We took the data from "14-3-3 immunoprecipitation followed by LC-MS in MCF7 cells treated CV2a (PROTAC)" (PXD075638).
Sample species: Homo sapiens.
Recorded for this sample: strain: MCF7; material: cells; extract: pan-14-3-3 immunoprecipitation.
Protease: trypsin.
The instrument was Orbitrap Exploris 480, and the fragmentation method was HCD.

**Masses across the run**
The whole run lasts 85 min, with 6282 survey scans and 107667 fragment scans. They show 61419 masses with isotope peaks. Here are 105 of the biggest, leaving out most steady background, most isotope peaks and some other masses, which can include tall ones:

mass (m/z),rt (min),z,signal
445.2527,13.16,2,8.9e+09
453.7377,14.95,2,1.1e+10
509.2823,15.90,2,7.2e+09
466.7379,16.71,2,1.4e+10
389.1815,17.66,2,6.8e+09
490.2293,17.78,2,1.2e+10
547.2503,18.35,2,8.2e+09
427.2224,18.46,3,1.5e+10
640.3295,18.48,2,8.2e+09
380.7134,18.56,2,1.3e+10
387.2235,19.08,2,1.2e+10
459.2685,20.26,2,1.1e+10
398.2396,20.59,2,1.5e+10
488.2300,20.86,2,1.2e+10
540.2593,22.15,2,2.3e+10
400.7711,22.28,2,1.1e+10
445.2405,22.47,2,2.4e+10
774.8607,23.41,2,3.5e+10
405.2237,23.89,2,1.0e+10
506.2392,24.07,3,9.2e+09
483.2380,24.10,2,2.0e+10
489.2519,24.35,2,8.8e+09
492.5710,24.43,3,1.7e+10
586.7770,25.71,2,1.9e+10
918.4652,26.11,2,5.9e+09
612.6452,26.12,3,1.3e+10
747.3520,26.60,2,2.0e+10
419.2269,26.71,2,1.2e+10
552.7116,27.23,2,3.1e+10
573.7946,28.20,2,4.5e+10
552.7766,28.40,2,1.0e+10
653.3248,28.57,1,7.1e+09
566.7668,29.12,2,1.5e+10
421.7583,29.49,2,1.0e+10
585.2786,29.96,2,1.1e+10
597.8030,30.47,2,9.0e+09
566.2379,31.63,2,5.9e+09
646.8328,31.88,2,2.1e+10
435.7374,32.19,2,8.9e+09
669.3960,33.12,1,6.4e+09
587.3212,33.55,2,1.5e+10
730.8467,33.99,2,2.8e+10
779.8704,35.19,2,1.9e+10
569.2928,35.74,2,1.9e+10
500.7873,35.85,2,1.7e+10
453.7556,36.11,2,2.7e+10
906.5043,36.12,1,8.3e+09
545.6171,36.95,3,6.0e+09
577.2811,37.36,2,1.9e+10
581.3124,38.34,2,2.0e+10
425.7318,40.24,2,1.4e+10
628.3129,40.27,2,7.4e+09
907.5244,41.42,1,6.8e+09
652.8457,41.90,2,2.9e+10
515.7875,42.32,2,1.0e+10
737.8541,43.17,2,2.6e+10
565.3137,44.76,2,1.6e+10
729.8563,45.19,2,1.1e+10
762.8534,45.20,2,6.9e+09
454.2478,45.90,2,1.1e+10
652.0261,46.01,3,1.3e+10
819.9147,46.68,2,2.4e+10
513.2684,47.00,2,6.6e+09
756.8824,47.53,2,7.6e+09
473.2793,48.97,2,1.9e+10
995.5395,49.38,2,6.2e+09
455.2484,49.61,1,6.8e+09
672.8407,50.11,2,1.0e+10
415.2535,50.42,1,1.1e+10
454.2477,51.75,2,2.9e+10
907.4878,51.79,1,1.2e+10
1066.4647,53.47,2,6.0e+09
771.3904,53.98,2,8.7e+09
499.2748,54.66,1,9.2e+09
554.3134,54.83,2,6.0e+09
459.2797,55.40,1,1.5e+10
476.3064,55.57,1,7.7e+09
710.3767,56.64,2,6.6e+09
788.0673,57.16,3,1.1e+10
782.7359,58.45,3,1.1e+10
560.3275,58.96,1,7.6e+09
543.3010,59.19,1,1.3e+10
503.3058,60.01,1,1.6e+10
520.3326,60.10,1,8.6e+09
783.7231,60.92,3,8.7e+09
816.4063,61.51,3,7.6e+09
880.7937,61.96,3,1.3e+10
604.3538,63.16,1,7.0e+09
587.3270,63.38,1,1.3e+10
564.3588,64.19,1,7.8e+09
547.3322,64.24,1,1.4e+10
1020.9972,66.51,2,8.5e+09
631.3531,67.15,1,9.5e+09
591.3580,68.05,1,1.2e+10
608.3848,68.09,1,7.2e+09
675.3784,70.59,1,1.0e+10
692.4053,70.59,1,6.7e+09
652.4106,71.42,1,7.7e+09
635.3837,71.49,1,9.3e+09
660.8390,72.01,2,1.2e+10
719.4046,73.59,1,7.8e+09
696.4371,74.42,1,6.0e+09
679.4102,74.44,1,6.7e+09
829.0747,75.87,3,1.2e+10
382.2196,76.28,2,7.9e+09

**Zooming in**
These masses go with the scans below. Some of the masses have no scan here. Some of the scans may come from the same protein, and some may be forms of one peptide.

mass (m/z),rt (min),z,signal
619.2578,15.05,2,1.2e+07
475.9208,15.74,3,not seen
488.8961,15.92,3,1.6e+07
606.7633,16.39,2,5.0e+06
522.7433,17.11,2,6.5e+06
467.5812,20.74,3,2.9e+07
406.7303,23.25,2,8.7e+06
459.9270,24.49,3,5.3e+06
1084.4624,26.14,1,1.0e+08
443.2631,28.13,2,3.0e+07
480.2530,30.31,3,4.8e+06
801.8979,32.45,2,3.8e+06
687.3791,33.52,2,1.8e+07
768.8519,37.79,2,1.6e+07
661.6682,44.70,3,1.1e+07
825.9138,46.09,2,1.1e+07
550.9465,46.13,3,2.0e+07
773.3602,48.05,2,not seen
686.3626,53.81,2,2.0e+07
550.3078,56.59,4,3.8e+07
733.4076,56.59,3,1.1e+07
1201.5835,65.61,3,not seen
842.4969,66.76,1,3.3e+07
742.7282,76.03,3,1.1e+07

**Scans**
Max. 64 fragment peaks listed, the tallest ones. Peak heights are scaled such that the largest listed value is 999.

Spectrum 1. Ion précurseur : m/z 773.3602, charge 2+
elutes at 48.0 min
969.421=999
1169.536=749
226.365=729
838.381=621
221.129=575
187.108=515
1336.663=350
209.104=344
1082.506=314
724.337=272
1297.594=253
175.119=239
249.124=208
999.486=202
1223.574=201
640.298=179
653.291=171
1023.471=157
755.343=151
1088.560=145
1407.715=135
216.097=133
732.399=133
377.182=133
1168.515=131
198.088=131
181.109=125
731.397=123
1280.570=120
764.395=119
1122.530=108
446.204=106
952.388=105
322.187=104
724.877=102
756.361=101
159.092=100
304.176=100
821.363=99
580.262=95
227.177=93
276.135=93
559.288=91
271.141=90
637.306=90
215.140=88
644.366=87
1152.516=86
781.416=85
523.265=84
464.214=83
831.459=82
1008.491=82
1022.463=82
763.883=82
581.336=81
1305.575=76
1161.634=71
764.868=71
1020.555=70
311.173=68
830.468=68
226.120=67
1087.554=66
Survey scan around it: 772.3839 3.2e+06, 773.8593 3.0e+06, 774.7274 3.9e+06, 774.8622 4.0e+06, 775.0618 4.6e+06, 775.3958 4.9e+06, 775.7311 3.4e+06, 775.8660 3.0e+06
Fragment annotation: 175.119 is y1 +R; 322.187 is y2 +F; 523.265 is y4 +SN; 637.306 is y5 +N; 724.337 is y6 +S; 838.381 is y7 +N; 969.421 is y8 +M; 1082.506 is y9 +L; 1169.536 is y10 +S; 1297.594 is y11 +Q; 249.124 is b2 +TF; 377.182 is b3 +Q; 464.214 is b4 +S; 304.176 is y2-H2O; 952.388 is y8-NH3; 1152.516 is y10-NH3; 1280.570 is y11-NH3; 640.298 is y11-H2O²⁺; 446.204 is b4-H2O; 559.288 is b5-H2O; 221.129 is a2; 198.088 is internal-QS-H2O; 216.097 is internal-QS; 276.135 is internal-FQ
Top hit: TFQSLMNSNSNFR (prob. 99%)

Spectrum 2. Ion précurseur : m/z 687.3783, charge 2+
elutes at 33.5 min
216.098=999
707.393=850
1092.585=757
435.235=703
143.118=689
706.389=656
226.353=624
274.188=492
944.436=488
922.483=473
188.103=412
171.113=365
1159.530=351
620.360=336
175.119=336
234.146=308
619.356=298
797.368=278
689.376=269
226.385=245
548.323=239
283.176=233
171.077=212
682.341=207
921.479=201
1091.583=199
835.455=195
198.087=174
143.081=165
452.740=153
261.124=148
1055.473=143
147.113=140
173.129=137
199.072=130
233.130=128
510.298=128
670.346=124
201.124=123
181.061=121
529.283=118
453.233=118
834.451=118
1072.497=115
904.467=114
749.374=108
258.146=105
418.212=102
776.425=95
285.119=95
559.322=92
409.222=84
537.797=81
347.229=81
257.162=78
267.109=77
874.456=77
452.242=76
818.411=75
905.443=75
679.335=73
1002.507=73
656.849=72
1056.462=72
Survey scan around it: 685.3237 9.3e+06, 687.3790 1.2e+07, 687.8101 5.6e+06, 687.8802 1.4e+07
Fragment annotation: 175.119 is y1 +R; 435.235 is y3 +PY; 548.323 is y4 +L; 619.356 is y5 +A; 706.389 is y6 +S; 834.451 is y7 +Q; 921.479 is y8 +S; 1091.583 is y10 +GL; 283.176 is b3 +PGK; 418.212 is y3-NH3; 452.242 is y8-H2O²⁺; 258.146 is internal-GLS
Top hit: PGKGLSQSALPYR (prob. 99%)

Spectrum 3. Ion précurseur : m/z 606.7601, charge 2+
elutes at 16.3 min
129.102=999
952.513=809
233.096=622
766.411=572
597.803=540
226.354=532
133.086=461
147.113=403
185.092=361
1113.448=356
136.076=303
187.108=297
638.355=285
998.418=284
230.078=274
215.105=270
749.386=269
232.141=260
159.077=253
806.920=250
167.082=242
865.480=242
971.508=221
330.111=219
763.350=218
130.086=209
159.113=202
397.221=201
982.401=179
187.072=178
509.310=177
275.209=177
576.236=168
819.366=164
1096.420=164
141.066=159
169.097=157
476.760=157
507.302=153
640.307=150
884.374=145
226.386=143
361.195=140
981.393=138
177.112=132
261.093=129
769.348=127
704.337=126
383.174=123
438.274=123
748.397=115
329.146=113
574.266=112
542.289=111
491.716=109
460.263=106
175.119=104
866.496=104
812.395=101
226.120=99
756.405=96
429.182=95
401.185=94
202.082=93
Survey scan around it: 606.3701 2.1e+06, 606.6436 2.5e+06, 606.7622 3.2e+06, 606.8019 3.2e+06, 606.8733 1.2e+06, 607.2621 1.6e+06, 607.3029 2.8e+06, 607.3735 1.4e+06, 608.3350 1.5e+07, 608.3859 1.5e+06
Fragment annotation: 397.221 is y3 +HQL; 640.307 is y5 +NE; 769.348 is y6 +E; 884.374 is y7 +D; 998.418 is y8 +N; 1113.448 is y9 +D; 215.105 is b2 +VD; 329.146 is b3 +N; 981.393 is y8-NH3; 1096.420 is y9-NH3; 187.108 is a2
Top hit: VDNDENEHQL (prob. 99%)

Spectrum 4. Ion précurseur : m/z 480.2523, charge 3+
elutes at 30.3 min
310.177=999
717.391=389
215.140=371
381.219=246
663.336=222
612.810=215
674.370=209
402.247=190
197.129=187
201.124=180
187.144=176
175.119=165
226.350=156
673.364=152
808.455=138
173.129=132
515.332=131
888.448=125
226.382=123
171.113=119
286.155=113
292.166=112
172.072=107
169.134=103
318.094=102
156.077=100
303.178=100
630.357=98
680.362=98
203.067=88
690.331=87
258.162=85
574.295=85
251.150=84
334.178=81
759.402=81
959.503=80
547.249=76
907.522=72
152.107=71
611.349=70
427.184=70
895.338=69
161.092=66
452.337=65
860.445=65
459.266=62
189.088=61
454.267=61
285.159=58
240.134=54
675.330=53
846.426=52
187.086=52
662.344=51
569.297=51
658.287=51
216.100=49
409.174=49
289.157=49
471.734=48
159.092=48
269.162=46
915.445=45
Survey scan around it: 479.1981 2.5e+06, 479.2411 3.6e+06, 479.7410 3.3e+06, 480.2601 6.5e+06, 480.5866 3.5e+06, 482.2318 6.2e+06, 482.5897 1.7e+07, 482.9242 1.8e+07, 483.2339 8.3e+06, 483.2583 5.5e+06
Fragment annotation: 310.177 is y2 +YK; 680.362 is y5 +EQI; 808.455 is y6 +K; 907.522 is y7 +V; 454.267 is y7²⁺; 569.297 is y9²⁺ +DD; 612.810 is y10²⁺ +S; 663.336 is y11²⁺ +T; 215.140 is b2 +LT; 292.166 is y2-H2O; 662.344 is y5-H2O; 197.129 is b2-H2O; 187.144 is a2; 318.094 is internal-SDD
Top hit: LTSDDVKEQIYK (prob. 99%)
Likely co-fragmented peptide: VWVDGVQR, 2+, precursor 479.76. Ions: 175.119 is y1; 286.155 is b2; 303.178 is y2; 402.247 is y3; 459.266 is y4; 574.295 is y5; 673.364 is y6

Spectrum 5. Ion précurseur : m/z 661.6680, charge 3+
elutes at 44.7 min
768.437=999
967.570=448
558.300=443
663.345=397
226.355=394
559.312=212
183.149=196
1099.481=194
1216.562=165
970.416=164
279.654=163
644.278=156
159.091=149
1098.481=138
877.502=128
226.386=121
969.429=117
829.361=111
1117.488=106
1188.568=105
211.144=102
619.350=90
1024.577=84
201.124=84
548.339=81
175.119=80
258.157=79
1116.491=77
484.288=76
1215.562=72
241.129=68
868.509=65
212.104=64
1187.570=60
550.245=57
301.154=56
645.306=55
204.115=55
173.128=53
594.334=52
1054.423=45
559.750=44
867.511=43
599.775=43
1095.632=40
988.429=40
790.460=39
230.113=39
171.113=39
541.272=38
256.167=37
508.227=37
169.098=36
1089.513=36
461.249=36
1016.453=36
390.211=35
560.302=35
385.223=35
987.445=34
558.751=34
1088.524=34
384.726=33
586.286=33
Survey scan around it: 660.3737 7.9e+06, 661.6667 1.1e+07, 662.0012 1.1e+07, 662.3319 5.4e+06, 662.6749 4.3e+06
Fragment annotation: 175.119 is y1 +R; 390.211 is y4 +SAG; 461.249 is y5 +A; 558.300 is y6 +P; 279.654 is y6²⁺; 768.437 is y8 +PL; 384.726 is y8²⁺; 867.511 is y9 +V; 258.157 is b2 +TR; 586.286 is b5 +PAC(+57.02); 829.361 is b7 +QD; 508.227 is b8²⁺ +W; 1116.491 is b9 +T; 558.751 is b9²⁺; 1215.562 is b10 +V; 541.272 is y6-NH3; 241.129 is b2-NH3; 1098.481 is b9-H2O; 599.775 is b10-NH3²⁺; 1187.570 is a10; 169.098 is internal-PA; 173.128 is internal-TV-CO; 183.149 is internal-PL-CO; 201.124 is internal-TV; 211.144 is internal-PL; 212.104 is internal-ASA-H2O; 230.113 is internal-ASA; 159.091 is Imm-W; 1117.488 is b9+i
Top hit: TRPAC(+57.02)QDWTVPLPASAGR (prob. 99%)

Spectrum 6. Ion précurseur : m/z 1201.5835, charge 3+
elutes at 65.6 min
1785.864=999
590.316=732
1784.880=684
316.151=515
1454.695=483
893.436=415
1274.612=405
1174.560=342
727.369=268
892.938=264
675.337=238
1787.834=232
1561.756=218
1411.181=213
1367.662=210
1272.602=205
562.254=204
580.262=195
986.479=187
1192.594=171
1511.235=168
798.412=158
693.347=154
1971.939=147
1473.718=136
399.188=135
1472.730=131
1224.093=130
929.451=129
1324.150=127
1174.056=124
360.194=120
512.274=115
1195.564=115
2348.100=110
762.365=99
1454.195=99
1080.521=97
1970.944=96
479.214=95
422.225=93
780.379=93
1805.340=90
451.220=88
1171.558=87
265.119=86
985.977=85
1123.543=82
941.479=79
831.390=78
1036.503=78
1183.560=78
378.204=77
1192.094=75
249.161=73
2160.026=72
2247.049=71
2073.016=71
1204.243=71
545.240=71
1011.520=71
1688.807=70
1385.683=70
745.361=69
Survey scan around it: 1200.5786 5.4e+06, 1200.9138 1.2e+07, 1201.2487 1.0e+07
Fragment annotation: no ion series assigned
Top hit: none found

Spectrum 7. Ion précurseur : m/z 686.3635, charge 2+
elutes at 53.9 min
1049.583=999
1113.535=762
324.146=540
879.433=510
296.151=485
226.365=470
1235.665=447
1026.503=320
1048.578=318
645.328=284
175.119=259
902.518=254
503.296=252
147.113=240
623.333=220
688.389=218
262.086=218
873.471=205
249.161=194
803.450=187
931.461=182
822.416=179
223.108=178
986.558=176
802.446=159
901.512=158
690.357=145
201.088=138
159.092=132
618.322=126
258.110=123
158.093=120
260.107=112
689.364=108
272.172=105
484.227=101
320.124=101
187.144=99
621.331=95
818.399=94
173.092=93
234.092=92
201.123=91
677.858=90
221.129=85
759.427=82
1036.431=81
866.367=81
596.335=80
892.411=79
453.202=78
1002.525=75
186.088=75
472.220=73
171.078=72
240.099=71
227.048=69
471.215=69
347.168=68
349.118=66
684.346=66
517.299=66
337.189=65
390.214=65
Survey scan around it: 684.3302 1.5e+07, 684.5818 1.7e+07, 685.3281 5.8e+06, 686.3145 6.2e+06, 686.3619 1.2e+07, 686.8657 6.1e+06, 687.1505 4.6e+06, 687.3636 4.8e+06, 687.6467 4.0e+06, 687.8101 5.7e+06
Fragment annotation: 175.119 is y1 +R; 503.296 is y4 +QSL; 618.322 is y5 +D; 689.364 is y6 +A; 802.446 is y7 +L; 901.512 is y8 +V; 1048.578 is y9 +F; 324.146 is b2 +HW; 471.215 is b3 +F; 158.093 is y1-NH3; 453.202 is b3-H2O; 296.151 is a2; 159.092 is Imm-W
Top hit: HWFVLADQSLR (prob. 99%)

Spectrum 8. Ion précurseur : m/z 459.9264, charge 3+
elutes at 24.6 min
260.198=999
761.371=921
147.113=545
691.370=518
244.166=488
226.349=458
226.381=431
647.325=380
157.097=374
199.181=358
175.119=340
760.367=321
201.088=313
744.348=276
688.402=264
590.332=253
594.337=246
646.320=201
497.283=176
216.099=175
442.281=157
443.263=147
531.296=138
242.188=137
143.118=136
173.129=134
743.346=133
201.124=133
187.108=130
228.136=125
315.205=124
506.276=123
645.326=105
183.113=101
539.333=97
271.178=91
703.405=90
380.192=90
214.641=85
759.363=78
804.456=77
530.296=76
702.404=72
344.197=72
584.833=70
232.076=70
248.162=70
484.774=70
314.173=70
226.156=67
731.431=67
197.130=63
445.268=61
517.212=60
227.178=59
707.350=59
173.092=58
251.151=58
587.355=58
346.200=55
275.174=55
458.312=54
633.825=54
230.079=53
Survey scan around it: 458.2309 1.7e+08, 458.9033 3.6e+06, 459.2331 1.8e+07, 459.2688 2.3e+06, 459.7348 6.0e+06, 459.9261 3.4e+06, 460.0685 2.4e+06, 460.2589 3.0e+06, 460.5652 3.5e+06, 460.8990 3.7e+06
Fragment annotation: 175.119 is y1 +R; 497.283 is y4 +PPQ; 594.337 is y5 +P; 346.200 is y6²⁺ +P; 251.151 is b2 +IH; 380.192 is b3 +E; 590.332 is b5 +PL; 344.197 is b6²⁺ +P
Top hit: IHEPLPPPPPQR (prob. 90%)

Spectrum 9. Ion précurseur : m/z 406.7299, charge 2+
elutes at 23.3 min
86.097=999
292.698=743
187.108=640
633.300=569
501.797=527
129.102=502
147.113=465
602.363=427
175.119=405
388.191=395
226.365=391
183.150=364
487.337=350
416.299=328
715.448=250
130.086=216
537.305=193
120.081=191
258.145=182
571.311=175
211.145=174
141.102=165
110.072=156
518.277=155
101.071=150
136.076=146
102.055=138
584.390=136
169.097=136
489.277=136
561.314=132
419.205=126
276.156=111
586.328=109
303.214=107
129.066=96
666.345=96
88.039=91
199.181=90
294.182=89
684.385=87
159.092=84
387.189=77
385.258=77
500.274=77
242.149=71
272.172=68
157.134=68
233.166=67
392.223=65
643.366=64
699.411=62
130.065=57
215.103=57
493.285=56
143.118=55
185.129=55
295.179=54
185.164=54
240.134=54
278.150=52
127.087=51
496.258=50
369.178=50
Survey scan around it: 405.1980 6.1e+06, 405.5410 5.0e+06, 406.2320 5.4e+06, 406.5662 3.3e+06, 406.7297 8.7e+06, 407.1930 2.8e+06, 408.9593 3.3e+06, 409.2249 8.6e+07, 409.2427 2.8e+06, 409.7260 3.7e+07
Fragment annotation: 147.113 is y1 +K; 276.156 is y2 +E; 571.311 is y5 +PPT; 684.385 is y6 +L; 242.149 is b2 +QL; 537.305 is b5 +PPT; 666.345 is b6 +E; 129.102 is y1-H2O; 130.086 is y1-NH3; 258.145 is y2-H2O; 101.071 is a1; 86.097 is Imm-L/I; 102.055 is Imm-E
Top hit: QLPPTEK (prob. 85%); something else (prob. 15%)
Likely co-fragmented peptide: DVFRDPALKR, 3+, precursor 406.23. Ions: 175.119 is y1; 215.103 is b2; 303.214 is y2; 416.299 is y3; 487.337 is y4; 584.390 is y5; 633.300 is b5; 699.411 is y6

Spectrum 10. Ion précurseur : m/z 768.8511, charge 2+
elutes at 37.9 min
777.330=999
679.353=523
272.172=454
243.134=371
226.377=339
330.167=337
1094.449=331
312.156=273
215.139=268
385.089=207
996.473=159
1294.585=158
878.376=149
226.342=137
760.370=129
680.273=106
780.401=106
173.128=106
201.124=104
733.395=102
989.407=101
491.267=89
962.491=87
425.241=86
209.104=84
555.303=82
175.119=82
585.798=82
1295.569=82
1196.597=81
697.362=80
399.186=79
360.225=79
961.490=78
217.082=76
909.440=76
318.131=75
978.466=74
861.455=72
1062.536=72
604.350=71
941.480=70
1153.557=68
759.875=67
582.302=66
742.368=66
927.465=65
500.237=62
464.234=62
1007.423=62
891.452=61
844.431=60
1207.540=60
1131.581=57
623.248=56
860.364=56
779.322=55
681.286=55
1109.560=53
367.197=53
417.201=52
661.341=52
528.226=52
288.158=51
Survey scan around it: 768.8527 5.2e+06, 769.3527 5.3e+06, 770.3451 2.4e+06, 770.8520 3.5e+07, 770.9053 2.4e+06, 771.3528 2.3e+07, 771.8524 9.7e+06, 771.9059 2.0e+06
Fragment annotation: 175.119 is y1 +R; 272.172 is y2 +P; 623.248 is y5 +PSS(+79.97); 680.273 is y6 +G; 777.330 is y7 +P; 878.376 is y8 +T; 1007.423 is y9 +E; 1094.449 is y10 +S; 1207.540 is y11 +L; 1294.585 is y12 +S; 243.134 is b2 +LE; 330.167 is b3 +S; 760.370 is b7; 582.302 is y6-H3PO4; 679.353 is y7-H3PO4; 780.401 is y8-H3PO4; 860.364 is y8-H2O; 909.440 is y9-H3PO4; 989.407 is y9-H2O; 996.473 is y10-H3PO4; 1109.560 is y11-H3PO4; 1196.597 is y12-H3PO4; 312.156 is b3-H2O; 425.241 is b4-H2O; 742.368 is b7-H2O; 215.139 is a2; 173.128 is internal-SL-CO; 201.124 is internal-SL; 217.082 is internal-ES; 288.158 is internal-SLS; 318.131 is internal-SET; 417.201 is internal-ESLS
Top hit: LESLSETPGPSS(+79.97)PR (prob. 95%)

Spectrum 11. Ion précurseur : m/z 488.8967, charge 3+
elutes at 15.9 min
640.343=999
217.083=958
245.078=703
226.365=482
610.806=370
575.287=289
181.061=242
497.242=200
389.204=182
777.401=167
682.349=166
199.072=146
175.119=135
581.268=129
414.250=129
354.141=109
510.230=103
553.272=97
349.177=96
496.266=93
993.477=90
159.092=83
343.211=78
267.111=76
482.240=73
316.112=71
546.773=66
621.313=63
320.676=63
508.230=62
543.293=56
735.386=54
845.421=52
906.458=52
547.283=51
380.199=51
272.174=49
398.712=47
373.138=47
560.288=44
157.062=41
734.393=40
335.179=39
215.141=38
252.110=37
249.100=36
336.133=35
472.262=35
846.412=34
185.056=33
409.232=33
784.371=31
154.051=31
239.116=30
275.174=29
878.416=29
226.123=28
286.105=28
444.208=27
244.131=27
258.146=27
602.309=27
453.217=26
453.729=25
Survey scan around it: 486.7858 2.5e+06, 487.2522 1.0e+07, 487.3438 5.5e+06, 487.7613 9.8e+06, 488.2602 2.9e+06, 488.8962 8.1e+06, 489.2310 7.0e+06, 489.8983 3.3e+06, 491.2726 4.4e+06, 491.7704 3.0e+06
Fragment annotation: 175.119 is y1 +R; 343.211 is y3 +PA; 414.250 is y4 +A; 543.293 is y5 +E; 640.343 is y6 +P; 320.676 is y6²⁺; 777.401 is y7 +H; 389.204 is y7²⁺; 906.458 is y8 +E; 453.729 is y8²⁺; 993.477 is y9 +S; 497.242 is y9²⁺; 546.773 is y10²⁺ +V; 575.287 is y11²⁺ +G; 610.806 is y12²⁺ +A; 245.078 is b2 +DE; 316.112 is b3 +A; 373.138 is b4 +G; 380.199 is y7-H2O²⁺; 217.083 is a2; 239.116 is internal-EH-CO; 244.131 is internal-GVS; 249.100 is internal-EH-H2O; 267.111 is internal-EH; 336.133 is internal-SEH-H2O; 354.141 is internal-SEH
Top hit: DEAGVSEHPEAPAR (prob. 99%)

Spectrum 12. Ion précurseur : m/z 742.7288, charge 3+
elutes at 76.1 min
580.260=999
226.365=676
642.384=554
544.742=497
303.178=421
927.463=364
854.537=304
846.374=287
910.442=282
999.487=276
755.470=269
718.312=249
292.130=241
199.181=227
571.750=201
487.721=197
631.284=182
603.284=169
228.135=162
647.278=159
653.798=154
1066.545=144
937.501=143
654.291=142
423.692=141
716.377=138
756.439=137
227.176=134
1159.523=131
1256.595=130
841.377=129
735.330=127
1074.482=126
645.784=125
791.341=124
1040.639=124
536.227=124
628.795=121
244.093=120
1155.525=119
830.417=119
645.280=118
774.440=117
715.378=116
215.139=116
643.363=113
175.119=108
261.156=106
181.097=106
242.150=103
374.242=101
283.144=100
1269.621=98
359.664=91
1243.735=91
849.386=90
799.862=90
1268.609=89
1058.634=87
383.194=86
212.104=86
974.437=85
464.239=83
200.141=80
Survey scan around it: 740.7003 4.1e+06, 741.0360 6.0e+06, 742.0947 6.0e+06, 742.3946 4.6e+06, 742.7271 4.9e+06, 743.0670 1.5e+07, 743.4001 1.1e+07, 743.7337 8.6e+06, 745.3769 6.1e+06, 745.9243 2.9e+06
Fragment annotation: 261.156 is y2 +NK; 374.242 is y3 +L; 774.440 is y7; 937.501 is y8 +Y; 1066.545 is y9 +E; 227.176 is b2 +LI; 199.181 is a2
Top hit: LINSSQLLYQEYSDVVLNK (prob. 90%)

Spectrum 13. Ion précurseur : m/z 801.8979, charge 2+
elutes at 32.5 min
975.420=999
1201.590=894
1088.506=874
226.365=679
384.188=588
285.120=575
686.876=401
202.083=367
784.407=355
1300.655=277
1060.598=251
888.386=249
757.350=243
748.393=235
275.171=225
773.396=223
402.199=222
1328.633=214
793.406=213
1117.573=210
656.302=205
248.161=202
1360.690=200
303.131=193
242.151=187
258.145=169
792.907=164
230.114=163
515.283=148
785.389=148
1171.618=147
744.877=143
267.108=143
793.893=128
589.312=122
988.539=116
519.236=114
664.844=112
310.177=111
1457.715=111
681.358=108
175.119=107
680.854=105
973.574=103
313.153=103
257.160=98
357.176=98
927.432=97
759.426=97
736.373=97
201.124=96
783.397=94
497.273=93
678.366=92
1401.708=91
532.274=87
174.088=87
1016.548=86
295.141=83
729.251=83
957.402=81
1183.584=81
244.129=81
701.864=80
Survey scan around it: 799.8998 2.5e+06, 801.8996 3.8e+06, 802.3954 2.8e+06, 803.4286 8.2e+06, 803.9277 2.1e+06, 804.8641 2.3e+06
Fragment annotation: 275.171 is y2 +QK; 656.302 is y5 +HED; 757.350 is y6 +T; 888.386 is y7 +M; 975.420 is y8 +S; 1088.506 is y9 +L; 1201.590 is y10 +L; 1300.655 is y11 +V; 1401.708 is y12 +T; 744.877 is y13²⁺ +S; 202.083 is b2 +NS; 303.131 is b3 +T; 402.199 is b4 +V; 515.283 is b5 +L; 257.160 is y2-H2O; 258.145 is y2-NH3; 957.402 is y8-H2O; 1183.584 is y10-H2O; 285.120 is b3-H2O; 384.188 is b4-H2O; 497.273 is b5-H2O; 174.088 is a2; 201.124 is internal-TV; 267.108 is internal-HE
Top hit: NSTVLLSMTHEDQK (prob. 99%)

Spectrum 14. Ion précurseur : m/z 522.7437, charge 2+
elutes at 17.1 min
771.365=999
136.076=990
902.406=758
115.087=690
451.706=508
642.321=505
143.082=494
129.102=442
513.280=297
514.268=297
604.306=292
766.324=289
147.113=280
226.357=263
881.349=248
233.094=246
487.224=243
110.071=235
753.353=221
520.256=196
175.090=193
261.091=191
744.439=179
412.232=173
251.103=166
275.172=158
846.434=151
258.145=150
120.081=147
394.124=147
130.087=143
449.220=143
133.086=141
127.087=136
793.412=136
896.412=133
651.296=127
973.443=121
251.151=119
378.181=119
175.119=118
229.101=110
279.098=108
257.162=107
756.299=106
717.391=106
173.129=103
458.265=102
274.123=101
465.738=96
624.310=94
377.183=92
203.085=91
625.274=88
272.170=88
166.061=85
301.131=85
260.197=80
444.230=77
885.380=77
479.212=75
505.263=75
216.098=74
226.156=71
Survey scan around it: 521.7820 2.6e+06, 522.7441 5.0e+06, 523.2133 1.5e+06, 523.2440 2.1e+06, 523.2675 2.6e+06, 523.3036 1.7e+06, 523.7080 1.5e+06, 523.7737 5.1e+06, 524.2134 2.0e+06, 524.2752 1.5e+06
Fragment annotation: 147.113 is y1 +K; 275.172 is y2 +Q; 412.232 is y3 +H; 513.280 is y4 +T; 642.321 is y5 +E; 771.365 is y6 +E; 902.406 is y7 +M; 451.706 is y7²⁺; 973.443 is y8 +A; 487.224 is y8²⁺; 143.082 is b2 +AA; 274.123 is b3 +M; 129.102 is y1-H2O; 130.087 is y1-NH3; 257.162 is y2-H2O; 258.145 is y2-NH3; 624.310 is y5-H2O; 753.353 is y6-H2O; 377.183 is y6-H2O²⁺; 885.380 is y7-NH3; 881.349 is b8-NH3; 115.087 is a2; 175.090 is internal-AM-CO; 203.085 is internal-AM; 233.094 is internal-ME-CO; 261.091 is internal-ME; 110.071 is Imm-H
Top hit: AAMEETHQK (prob. 99%)

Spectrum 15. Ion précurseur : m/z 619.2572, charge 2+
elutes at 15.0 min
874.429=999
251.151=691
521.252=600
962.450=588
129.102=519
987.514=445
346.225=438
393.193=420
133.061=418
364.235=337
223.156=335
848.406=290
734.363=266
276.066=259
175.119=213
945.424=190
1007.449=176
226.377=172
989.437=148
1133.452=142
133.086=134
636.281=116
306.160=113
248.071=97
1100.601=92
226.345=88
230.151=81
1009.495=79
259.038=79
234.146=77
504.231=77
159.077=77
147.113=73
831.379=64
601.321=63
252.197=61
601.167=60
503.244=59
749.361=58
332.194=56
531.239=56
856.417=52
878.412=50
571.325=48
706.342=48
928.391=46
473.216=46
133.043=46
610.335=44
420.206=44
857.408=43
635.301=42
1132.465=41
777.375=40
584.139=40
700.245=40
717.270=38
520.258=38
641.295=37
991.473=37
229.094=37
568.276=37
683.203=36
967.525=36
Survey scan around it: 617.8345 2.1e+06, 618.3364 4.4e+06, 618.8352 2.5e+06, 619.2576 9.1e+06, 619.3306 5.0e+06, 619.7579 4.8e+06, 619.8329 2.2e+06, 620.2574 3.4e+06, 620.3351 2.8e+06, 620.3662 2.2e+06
Fragment annotation: 175.119 is y1 +R; 306.160 is y2 +M; 393.193 is y3 +S; 521.252 is y4 +Q; 734.363 is y6 +NV; 848.406 is y7 +N; 962.450 is y8 +N; 276.066 is b2 +DC(+57.02); 717.270 is b6; 503.244 is y4-H2O; 831.379 is y7-NH3; 945.424 is y8-NH3; 473.216 is y8-NH3²⁺; 601.167 is b5-NH3; 248.071 is a2; 133.043 is Imm-C(cam)
Top hit: DC(+57.02)NNNVQSMR (prob. 99%)
Likely co-fragmented peptide: HLIPAANTGESK, 2+, precursor 619.33. Ions: 147.113 is y1; 234.146 is y2; 251.151 is b2; 364.235 is b3; 635.301 is y6; 706.342 is y7; 777.375 is y8; 874.429 is y9; 987.514 is y10; 1100.601 is y11

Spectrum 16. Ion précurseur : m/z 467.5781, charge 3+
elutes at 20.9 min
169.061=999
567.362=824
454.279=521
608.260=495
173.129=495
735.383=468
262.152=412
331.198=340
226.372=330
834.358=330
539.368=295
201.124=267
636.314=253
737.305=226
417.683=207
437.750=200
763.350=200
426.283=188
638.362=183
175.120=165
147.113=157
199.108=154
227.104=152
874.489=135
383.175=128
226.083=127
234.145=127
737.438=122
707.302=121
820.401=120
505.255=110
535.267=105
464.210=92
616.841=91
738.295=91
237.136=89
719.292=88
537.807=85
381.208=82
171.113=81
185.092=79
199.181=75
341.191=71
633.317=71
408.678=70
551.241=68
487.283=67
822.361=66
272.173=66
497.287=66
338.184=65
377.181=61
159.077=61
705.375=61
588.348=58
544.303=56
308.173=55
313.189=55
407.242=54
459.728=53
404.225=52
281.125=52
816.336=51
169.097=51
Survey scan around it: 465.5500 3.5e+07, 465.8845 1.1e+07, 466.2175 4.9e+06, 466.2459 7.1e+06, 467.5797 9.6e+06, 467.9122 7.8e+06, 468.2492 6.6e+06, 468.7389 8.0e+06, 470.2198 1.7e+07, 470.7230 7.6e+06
Fragment annotation: 175.120 is y1 +R; 262.152 is y2 +S; 377.181 is y3 +D; 464.210 is y4 +S; 551.241 is y5 +S; 608.260 is y6 +G; 737.305 is y7 +E; 834.358 is y8 +P; 417.683 is y8²⁺; 341.191 is b3 +RPS; 454.279 is b4 +I; 567.362 is b5 +L; 719.292 is y7-H2O; 408.678 is y8-H2O²⁺; 237.136 is b2-NH3; 426.283 is a4; 539.368 is a5
Top hit: RPSILPEGSSDSR (prob. 99%)

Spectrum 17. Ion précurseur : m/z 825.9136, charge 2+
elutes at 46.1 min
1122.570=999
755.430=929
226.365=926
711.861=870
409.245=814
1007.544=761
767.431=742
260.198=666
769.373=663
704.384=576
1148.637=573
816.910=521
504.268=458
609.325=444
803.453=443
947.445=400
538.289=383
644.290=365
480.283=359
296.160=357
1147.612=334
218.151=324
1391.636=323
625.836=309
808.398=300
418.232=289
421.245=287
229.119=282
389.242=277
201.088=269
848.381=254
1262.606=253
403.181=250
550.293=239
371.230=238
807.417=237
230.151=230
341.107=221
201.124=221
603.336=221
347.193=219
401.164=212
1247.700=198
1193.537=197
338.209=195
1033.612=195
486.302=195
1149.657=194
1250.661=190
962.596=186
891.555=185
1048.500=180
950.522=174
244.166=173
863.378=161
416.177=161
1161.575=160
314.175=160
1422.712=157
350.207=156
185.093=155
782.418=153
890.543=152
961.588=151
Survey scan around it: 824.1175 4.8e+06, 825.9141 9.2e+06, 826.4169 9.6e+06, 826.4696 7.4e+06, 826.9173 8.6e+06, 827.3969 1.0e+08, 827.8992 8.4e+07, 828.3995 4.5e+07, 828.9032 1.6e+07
Fragment annotation: 260.198 is y2 +LK; 389.242 is y3 +E; 504.268 is y4 +D; 603.336 is y5 +V; 704.384 is y6 +T; 803.453 is y7 +V; 950.522 is y8 +F; 1007.544 is y9 +G; 1122.570 is y10 +D; 1250.661 is y11 +K; 625.836 is y11²⁺; 1422.712 is y13 +GD; 711.861 is y13²⁺; 769.373 is y14²⁺ +D; 229.119 is b2 +ID; 401.164 is b4 +GD; 644.290 is b6 +KD; 848.381 is b8 +GF; 947.445 is b9 +V; 1048.500 is b10 +T; 1391.636 is b13 +VDE; 371.230 is y3-H2O; 416.177 is b8-NH3²⁺; 201.124 is a2; 816.910 is precursor-H2O²⁺
Top hit: IDGDKDGFVTVDELK (prob. 99%)

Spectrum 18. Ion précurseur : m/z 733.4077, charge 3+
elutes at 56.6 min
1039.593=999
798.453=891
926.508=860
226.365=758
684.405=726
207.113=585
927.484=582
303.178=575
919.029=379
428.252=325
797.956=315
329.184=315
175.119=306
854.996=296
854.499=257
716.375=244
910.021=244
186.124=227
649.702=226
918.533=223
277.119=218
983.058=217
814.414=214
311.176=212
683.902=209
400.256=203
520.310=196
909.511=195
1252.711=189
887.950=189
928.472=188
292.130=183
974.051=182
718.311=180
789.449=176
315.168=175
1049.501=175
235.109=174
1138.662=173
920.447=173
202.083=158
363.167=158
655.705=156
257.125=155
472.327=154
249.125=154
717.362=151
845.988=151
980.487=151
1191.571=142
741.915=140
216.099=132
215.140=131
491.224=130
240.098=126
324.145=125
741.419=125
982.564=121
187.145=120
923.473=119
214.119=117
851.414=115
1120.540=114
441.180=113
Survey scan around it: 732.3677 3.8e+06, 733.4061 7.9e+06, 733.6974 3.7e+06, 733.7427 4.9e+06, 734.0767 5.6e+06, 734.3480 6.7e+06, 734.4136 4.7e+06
Fragment annotation: 175.119 is y1 +R; 520.310 is y8²⁺; 683.902 is y11²⁺ +VLD; 741.419 is y12²⁺ +D; 797.956 is y13²⁺ +L; 854.499 is y14²⁺ +I; 918.533 is y15²⁺ +Q; 982.564 is y16²⁺ +Q; 235.109 is b2 +AY; 363.167 is b3 +Q; 491.224 is b4 +Q; 789.449 is y13-NH3²⁺; 845.988 is y14-NH3²⁺; 909.511 is y15-H2O²⁺; 910.021 is y15-NH3²⁺; 974.051 is y16-NH3²⁺; 814.414 is b7-H2O; 207.113 is a2; 741.915 is y12²⁺+i; 854.996 is y14²⁺+i; 919.029 is y15²⁺+i; 983.058 is y16²⁺+i
Top hit: AYQQILDVLDENRRPVLR (prob. 90%)
Likely co-fragmented peptide: FEAAETLEEAAMR, 2+, precursor 734.34. Ions: 277.119 is b2; 920.447 is y8; 1049.501 is y9; 1120.540 is y10; 1191.571 is y11

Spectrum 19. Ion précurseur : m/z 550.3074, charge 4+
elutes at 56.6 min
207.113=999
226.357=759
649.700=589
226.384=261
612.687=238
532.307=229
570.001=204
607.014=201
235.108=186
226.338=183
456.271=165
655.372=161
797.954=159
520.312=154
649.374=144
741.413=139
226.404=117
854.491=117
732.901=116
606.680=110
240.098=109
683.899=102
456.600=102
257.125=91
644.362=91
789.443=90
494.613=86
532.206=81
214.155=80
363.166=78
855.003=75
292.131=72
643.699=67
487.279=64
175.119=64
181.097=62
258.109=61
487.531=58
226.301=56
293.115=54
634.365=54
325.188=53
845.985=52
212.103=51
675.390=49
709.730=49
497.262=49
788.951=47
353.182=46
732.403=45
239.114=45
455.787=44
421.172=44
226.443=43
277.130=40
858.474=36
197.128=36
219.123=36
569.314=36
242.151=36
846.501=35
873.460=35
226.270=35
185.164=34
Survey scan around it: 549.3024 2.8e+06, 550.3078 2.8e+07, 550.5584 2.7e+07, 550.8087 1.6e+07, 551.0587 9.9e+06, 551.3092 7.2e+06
Same neutral mass as scan 18, in a different charge state and at about the same time. Shared peaks include that scan's b2, b3, y1, y8²⁺, y11²⁺, y12²⁺, y13²⁺ and y14²⁺.
Fragment annotation: 175.119 is y1 +R; 455.787 is y7²⁺; 520.312 is y8²⁺ +E; 634.365 is y10²⁺ +LD; 683.899 is y11²⁺ +V; 456.271 is y11³⁺; 741.413 is y12²⁺ +D; 494.613 is y12³⁺; 797.954 is y13²⁺ +L; 532.307 is y13³⁺; 854.491 is y14²⁺ +I; 570.001 is y14³⁺; 612.687 is y15³⁺ +Q; 655.372 is y16³⁺ +Q; 709.730 is y17³⁺ +Y; 235.108 is b2 +AY; 363.166 is b3 +Q; 569.314 is y9-NH3²⁺; 675.390 is y11-NH3²⁺; 732.403 is y12-H2O²⁺; 732.901 is y12-NH3²⁺; 788.951 is y13-H2O²⁺; 789.443 is y13-NH3²⁺; 845.985 is y14-NH3²⁺; 207.113 is a2; 197.128 is internal-PV; 214.155 is internal-QI-CO; 242.151 is internal-QI; 257.125 is internal-QQ; 292.131 is internal-YQ
Top hit: AYQQILDVLDENRRPVLR (prob. 99%)

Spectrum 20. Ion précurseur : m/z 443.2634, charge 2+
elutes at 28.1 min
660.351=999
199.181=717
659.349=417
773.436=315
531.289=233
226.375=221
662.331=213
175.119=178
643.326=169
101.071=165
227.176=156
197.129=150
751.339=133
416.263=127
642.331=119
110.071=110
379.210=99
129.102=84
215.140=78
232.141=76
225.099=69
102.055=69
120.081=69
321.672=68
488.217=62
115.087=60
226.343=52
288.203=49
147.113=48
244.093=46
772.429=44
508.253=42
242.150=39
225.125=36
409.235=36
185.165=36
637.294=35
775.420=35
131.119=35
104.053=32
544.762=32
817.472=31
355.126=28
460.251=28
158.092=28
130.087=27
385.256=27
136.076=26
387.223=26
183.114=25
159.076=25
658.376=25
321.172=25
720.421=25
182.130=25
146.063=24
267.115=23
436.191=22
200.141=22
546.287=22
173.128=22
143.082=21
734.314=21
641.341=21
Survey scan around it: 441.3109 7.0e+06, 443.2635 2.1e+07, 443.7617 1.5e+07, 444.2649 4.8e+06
Fragment annotation: 175.119 is y1 +R; 288.203 is y2 +L; 416.263 is y3 +Q; 531.289 is y4 +D; 659.349 is y5 +Q; 772.429 is y6 +L; 227.176 is b2 +LL; 158.092 is y1-NH3; 641.341 is y5-H2O; 321.172 is y5-H2O²⁺; 199.181 is a2; 101.071 is Imm-Q
Top hit: LLQDQLR (prob. 98%)

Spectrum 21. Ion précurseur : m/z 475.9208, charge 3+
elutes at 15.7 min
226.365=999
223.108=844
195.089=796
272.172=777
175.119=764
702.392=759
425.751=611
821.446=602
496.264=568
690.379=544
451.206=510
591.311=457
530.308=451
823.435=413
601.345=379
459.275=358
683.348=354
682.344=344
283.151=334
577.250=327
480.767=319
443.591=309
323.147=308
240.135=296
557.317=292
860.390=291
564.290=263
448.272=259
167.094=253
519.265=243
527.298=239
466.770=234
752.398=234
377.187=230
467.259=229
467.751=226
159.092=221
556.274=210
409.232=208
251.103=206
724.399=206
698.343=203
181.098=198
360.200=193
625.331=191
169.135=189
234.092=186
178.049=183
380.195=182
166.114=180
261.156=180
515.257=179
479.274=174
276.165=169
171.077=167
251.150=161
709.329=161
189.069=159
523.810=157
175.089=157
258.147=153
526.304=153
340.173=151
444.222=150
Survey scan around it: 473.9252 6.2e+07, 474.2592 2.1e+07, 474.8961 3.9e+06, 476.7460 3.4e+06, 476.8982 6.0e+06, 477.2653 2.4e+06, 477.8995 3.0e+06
Fragment annotation: 526.304 is y4; 480.767 is y8²⁺; 519.265 is b9²⁺; 258.147 is y2-H2O; 181.098 is a2
Top hit: (-17.03)-QPEKPSHLHLEK (prob. 90%)

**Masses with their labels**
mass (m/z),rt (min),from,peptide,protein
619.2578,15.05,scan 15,DC(+57.02)NNNVQSMR,ARHGEF5
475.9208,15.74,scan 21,(-17.03)-QPEKPSHLHLEK,ARHGEF5
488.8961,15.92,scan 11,DEAGVSEHPEAPAR,ARHGEF5
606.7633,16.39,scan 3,VDNDENEHQL,NPM1
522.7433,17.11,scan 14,AAMEETHQK,MPRIP
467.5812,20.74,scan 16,RPSILPEGSSDSR,ARHGEF5
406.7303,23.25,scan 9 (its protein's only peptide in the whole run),QLPPTEK,TMEM52B (rests on one peptide)
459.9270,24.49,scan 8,IHEPLPPPPPQR,ARHGEF5
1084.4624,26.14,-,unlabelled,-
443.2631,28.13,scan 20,LLQDQLR,MPRIP
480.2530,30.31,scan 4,LTSDDVKEQIYK,RPS13
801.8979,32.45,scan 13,NSTVLLSMTHEDQK,ARHGEF5
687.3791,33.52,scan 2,PGKGLSQSALPYR,RPS13
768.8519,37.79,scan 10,LESLSETPGPSS(+79.97)PR,ARHGEF5
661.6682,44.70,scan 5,TRPAC(+57.02)QDWTVPLPASAGR,ARHGEF5
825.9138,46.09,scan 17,IDGDKDGFVTVDELK,CALU
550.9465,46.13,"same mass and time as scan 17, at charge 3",IDGDKDGFVTVDELK,CALU
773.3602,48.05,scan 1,TFQSLMNSNSNFR,ARHGEF5
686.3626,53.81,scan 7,HWFVLADQSLR,MPRIP
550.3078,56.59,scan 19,AYQQILDVLDENRRPVLR,MFF
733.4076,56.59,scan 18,AYQQILDVLDENRRPVLR,MFF
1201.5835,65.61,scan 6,unlabelled,-
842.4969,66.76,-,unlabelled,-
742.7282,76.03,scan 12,LINSSQLLYQEYSDVVLNK,ARHGEF5

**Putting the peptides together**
- Scans 1, 5, 8, 10, 11, 12, 13, 15, 16 and 21: 10 peptides of Rho guanine nucleotide exchange factor 5 (ARHGEF5, Q12774). These scans cover residues 721-732, 878-895, 952-965, 990-1001, 1042-1054, 1089-1107, 1115-1128, 1161-1174, 1277-1289 and 1354-1363 of its 1597 residues.
- Scans 2 and 4: 2 peptides of Small ribosomal subunit protein uS15 (RPS13, P62277). These scans cover residues 7-19 and 28-39 of its 151 residues.
- Scans 7, 14 and 20: 3 peptides of Myosin phosphatase Rho-interacting protein (MPRIP, Q6WCQ1). These scans cover residues 406-416, 699-705 and 729-737 of its 1025 residues.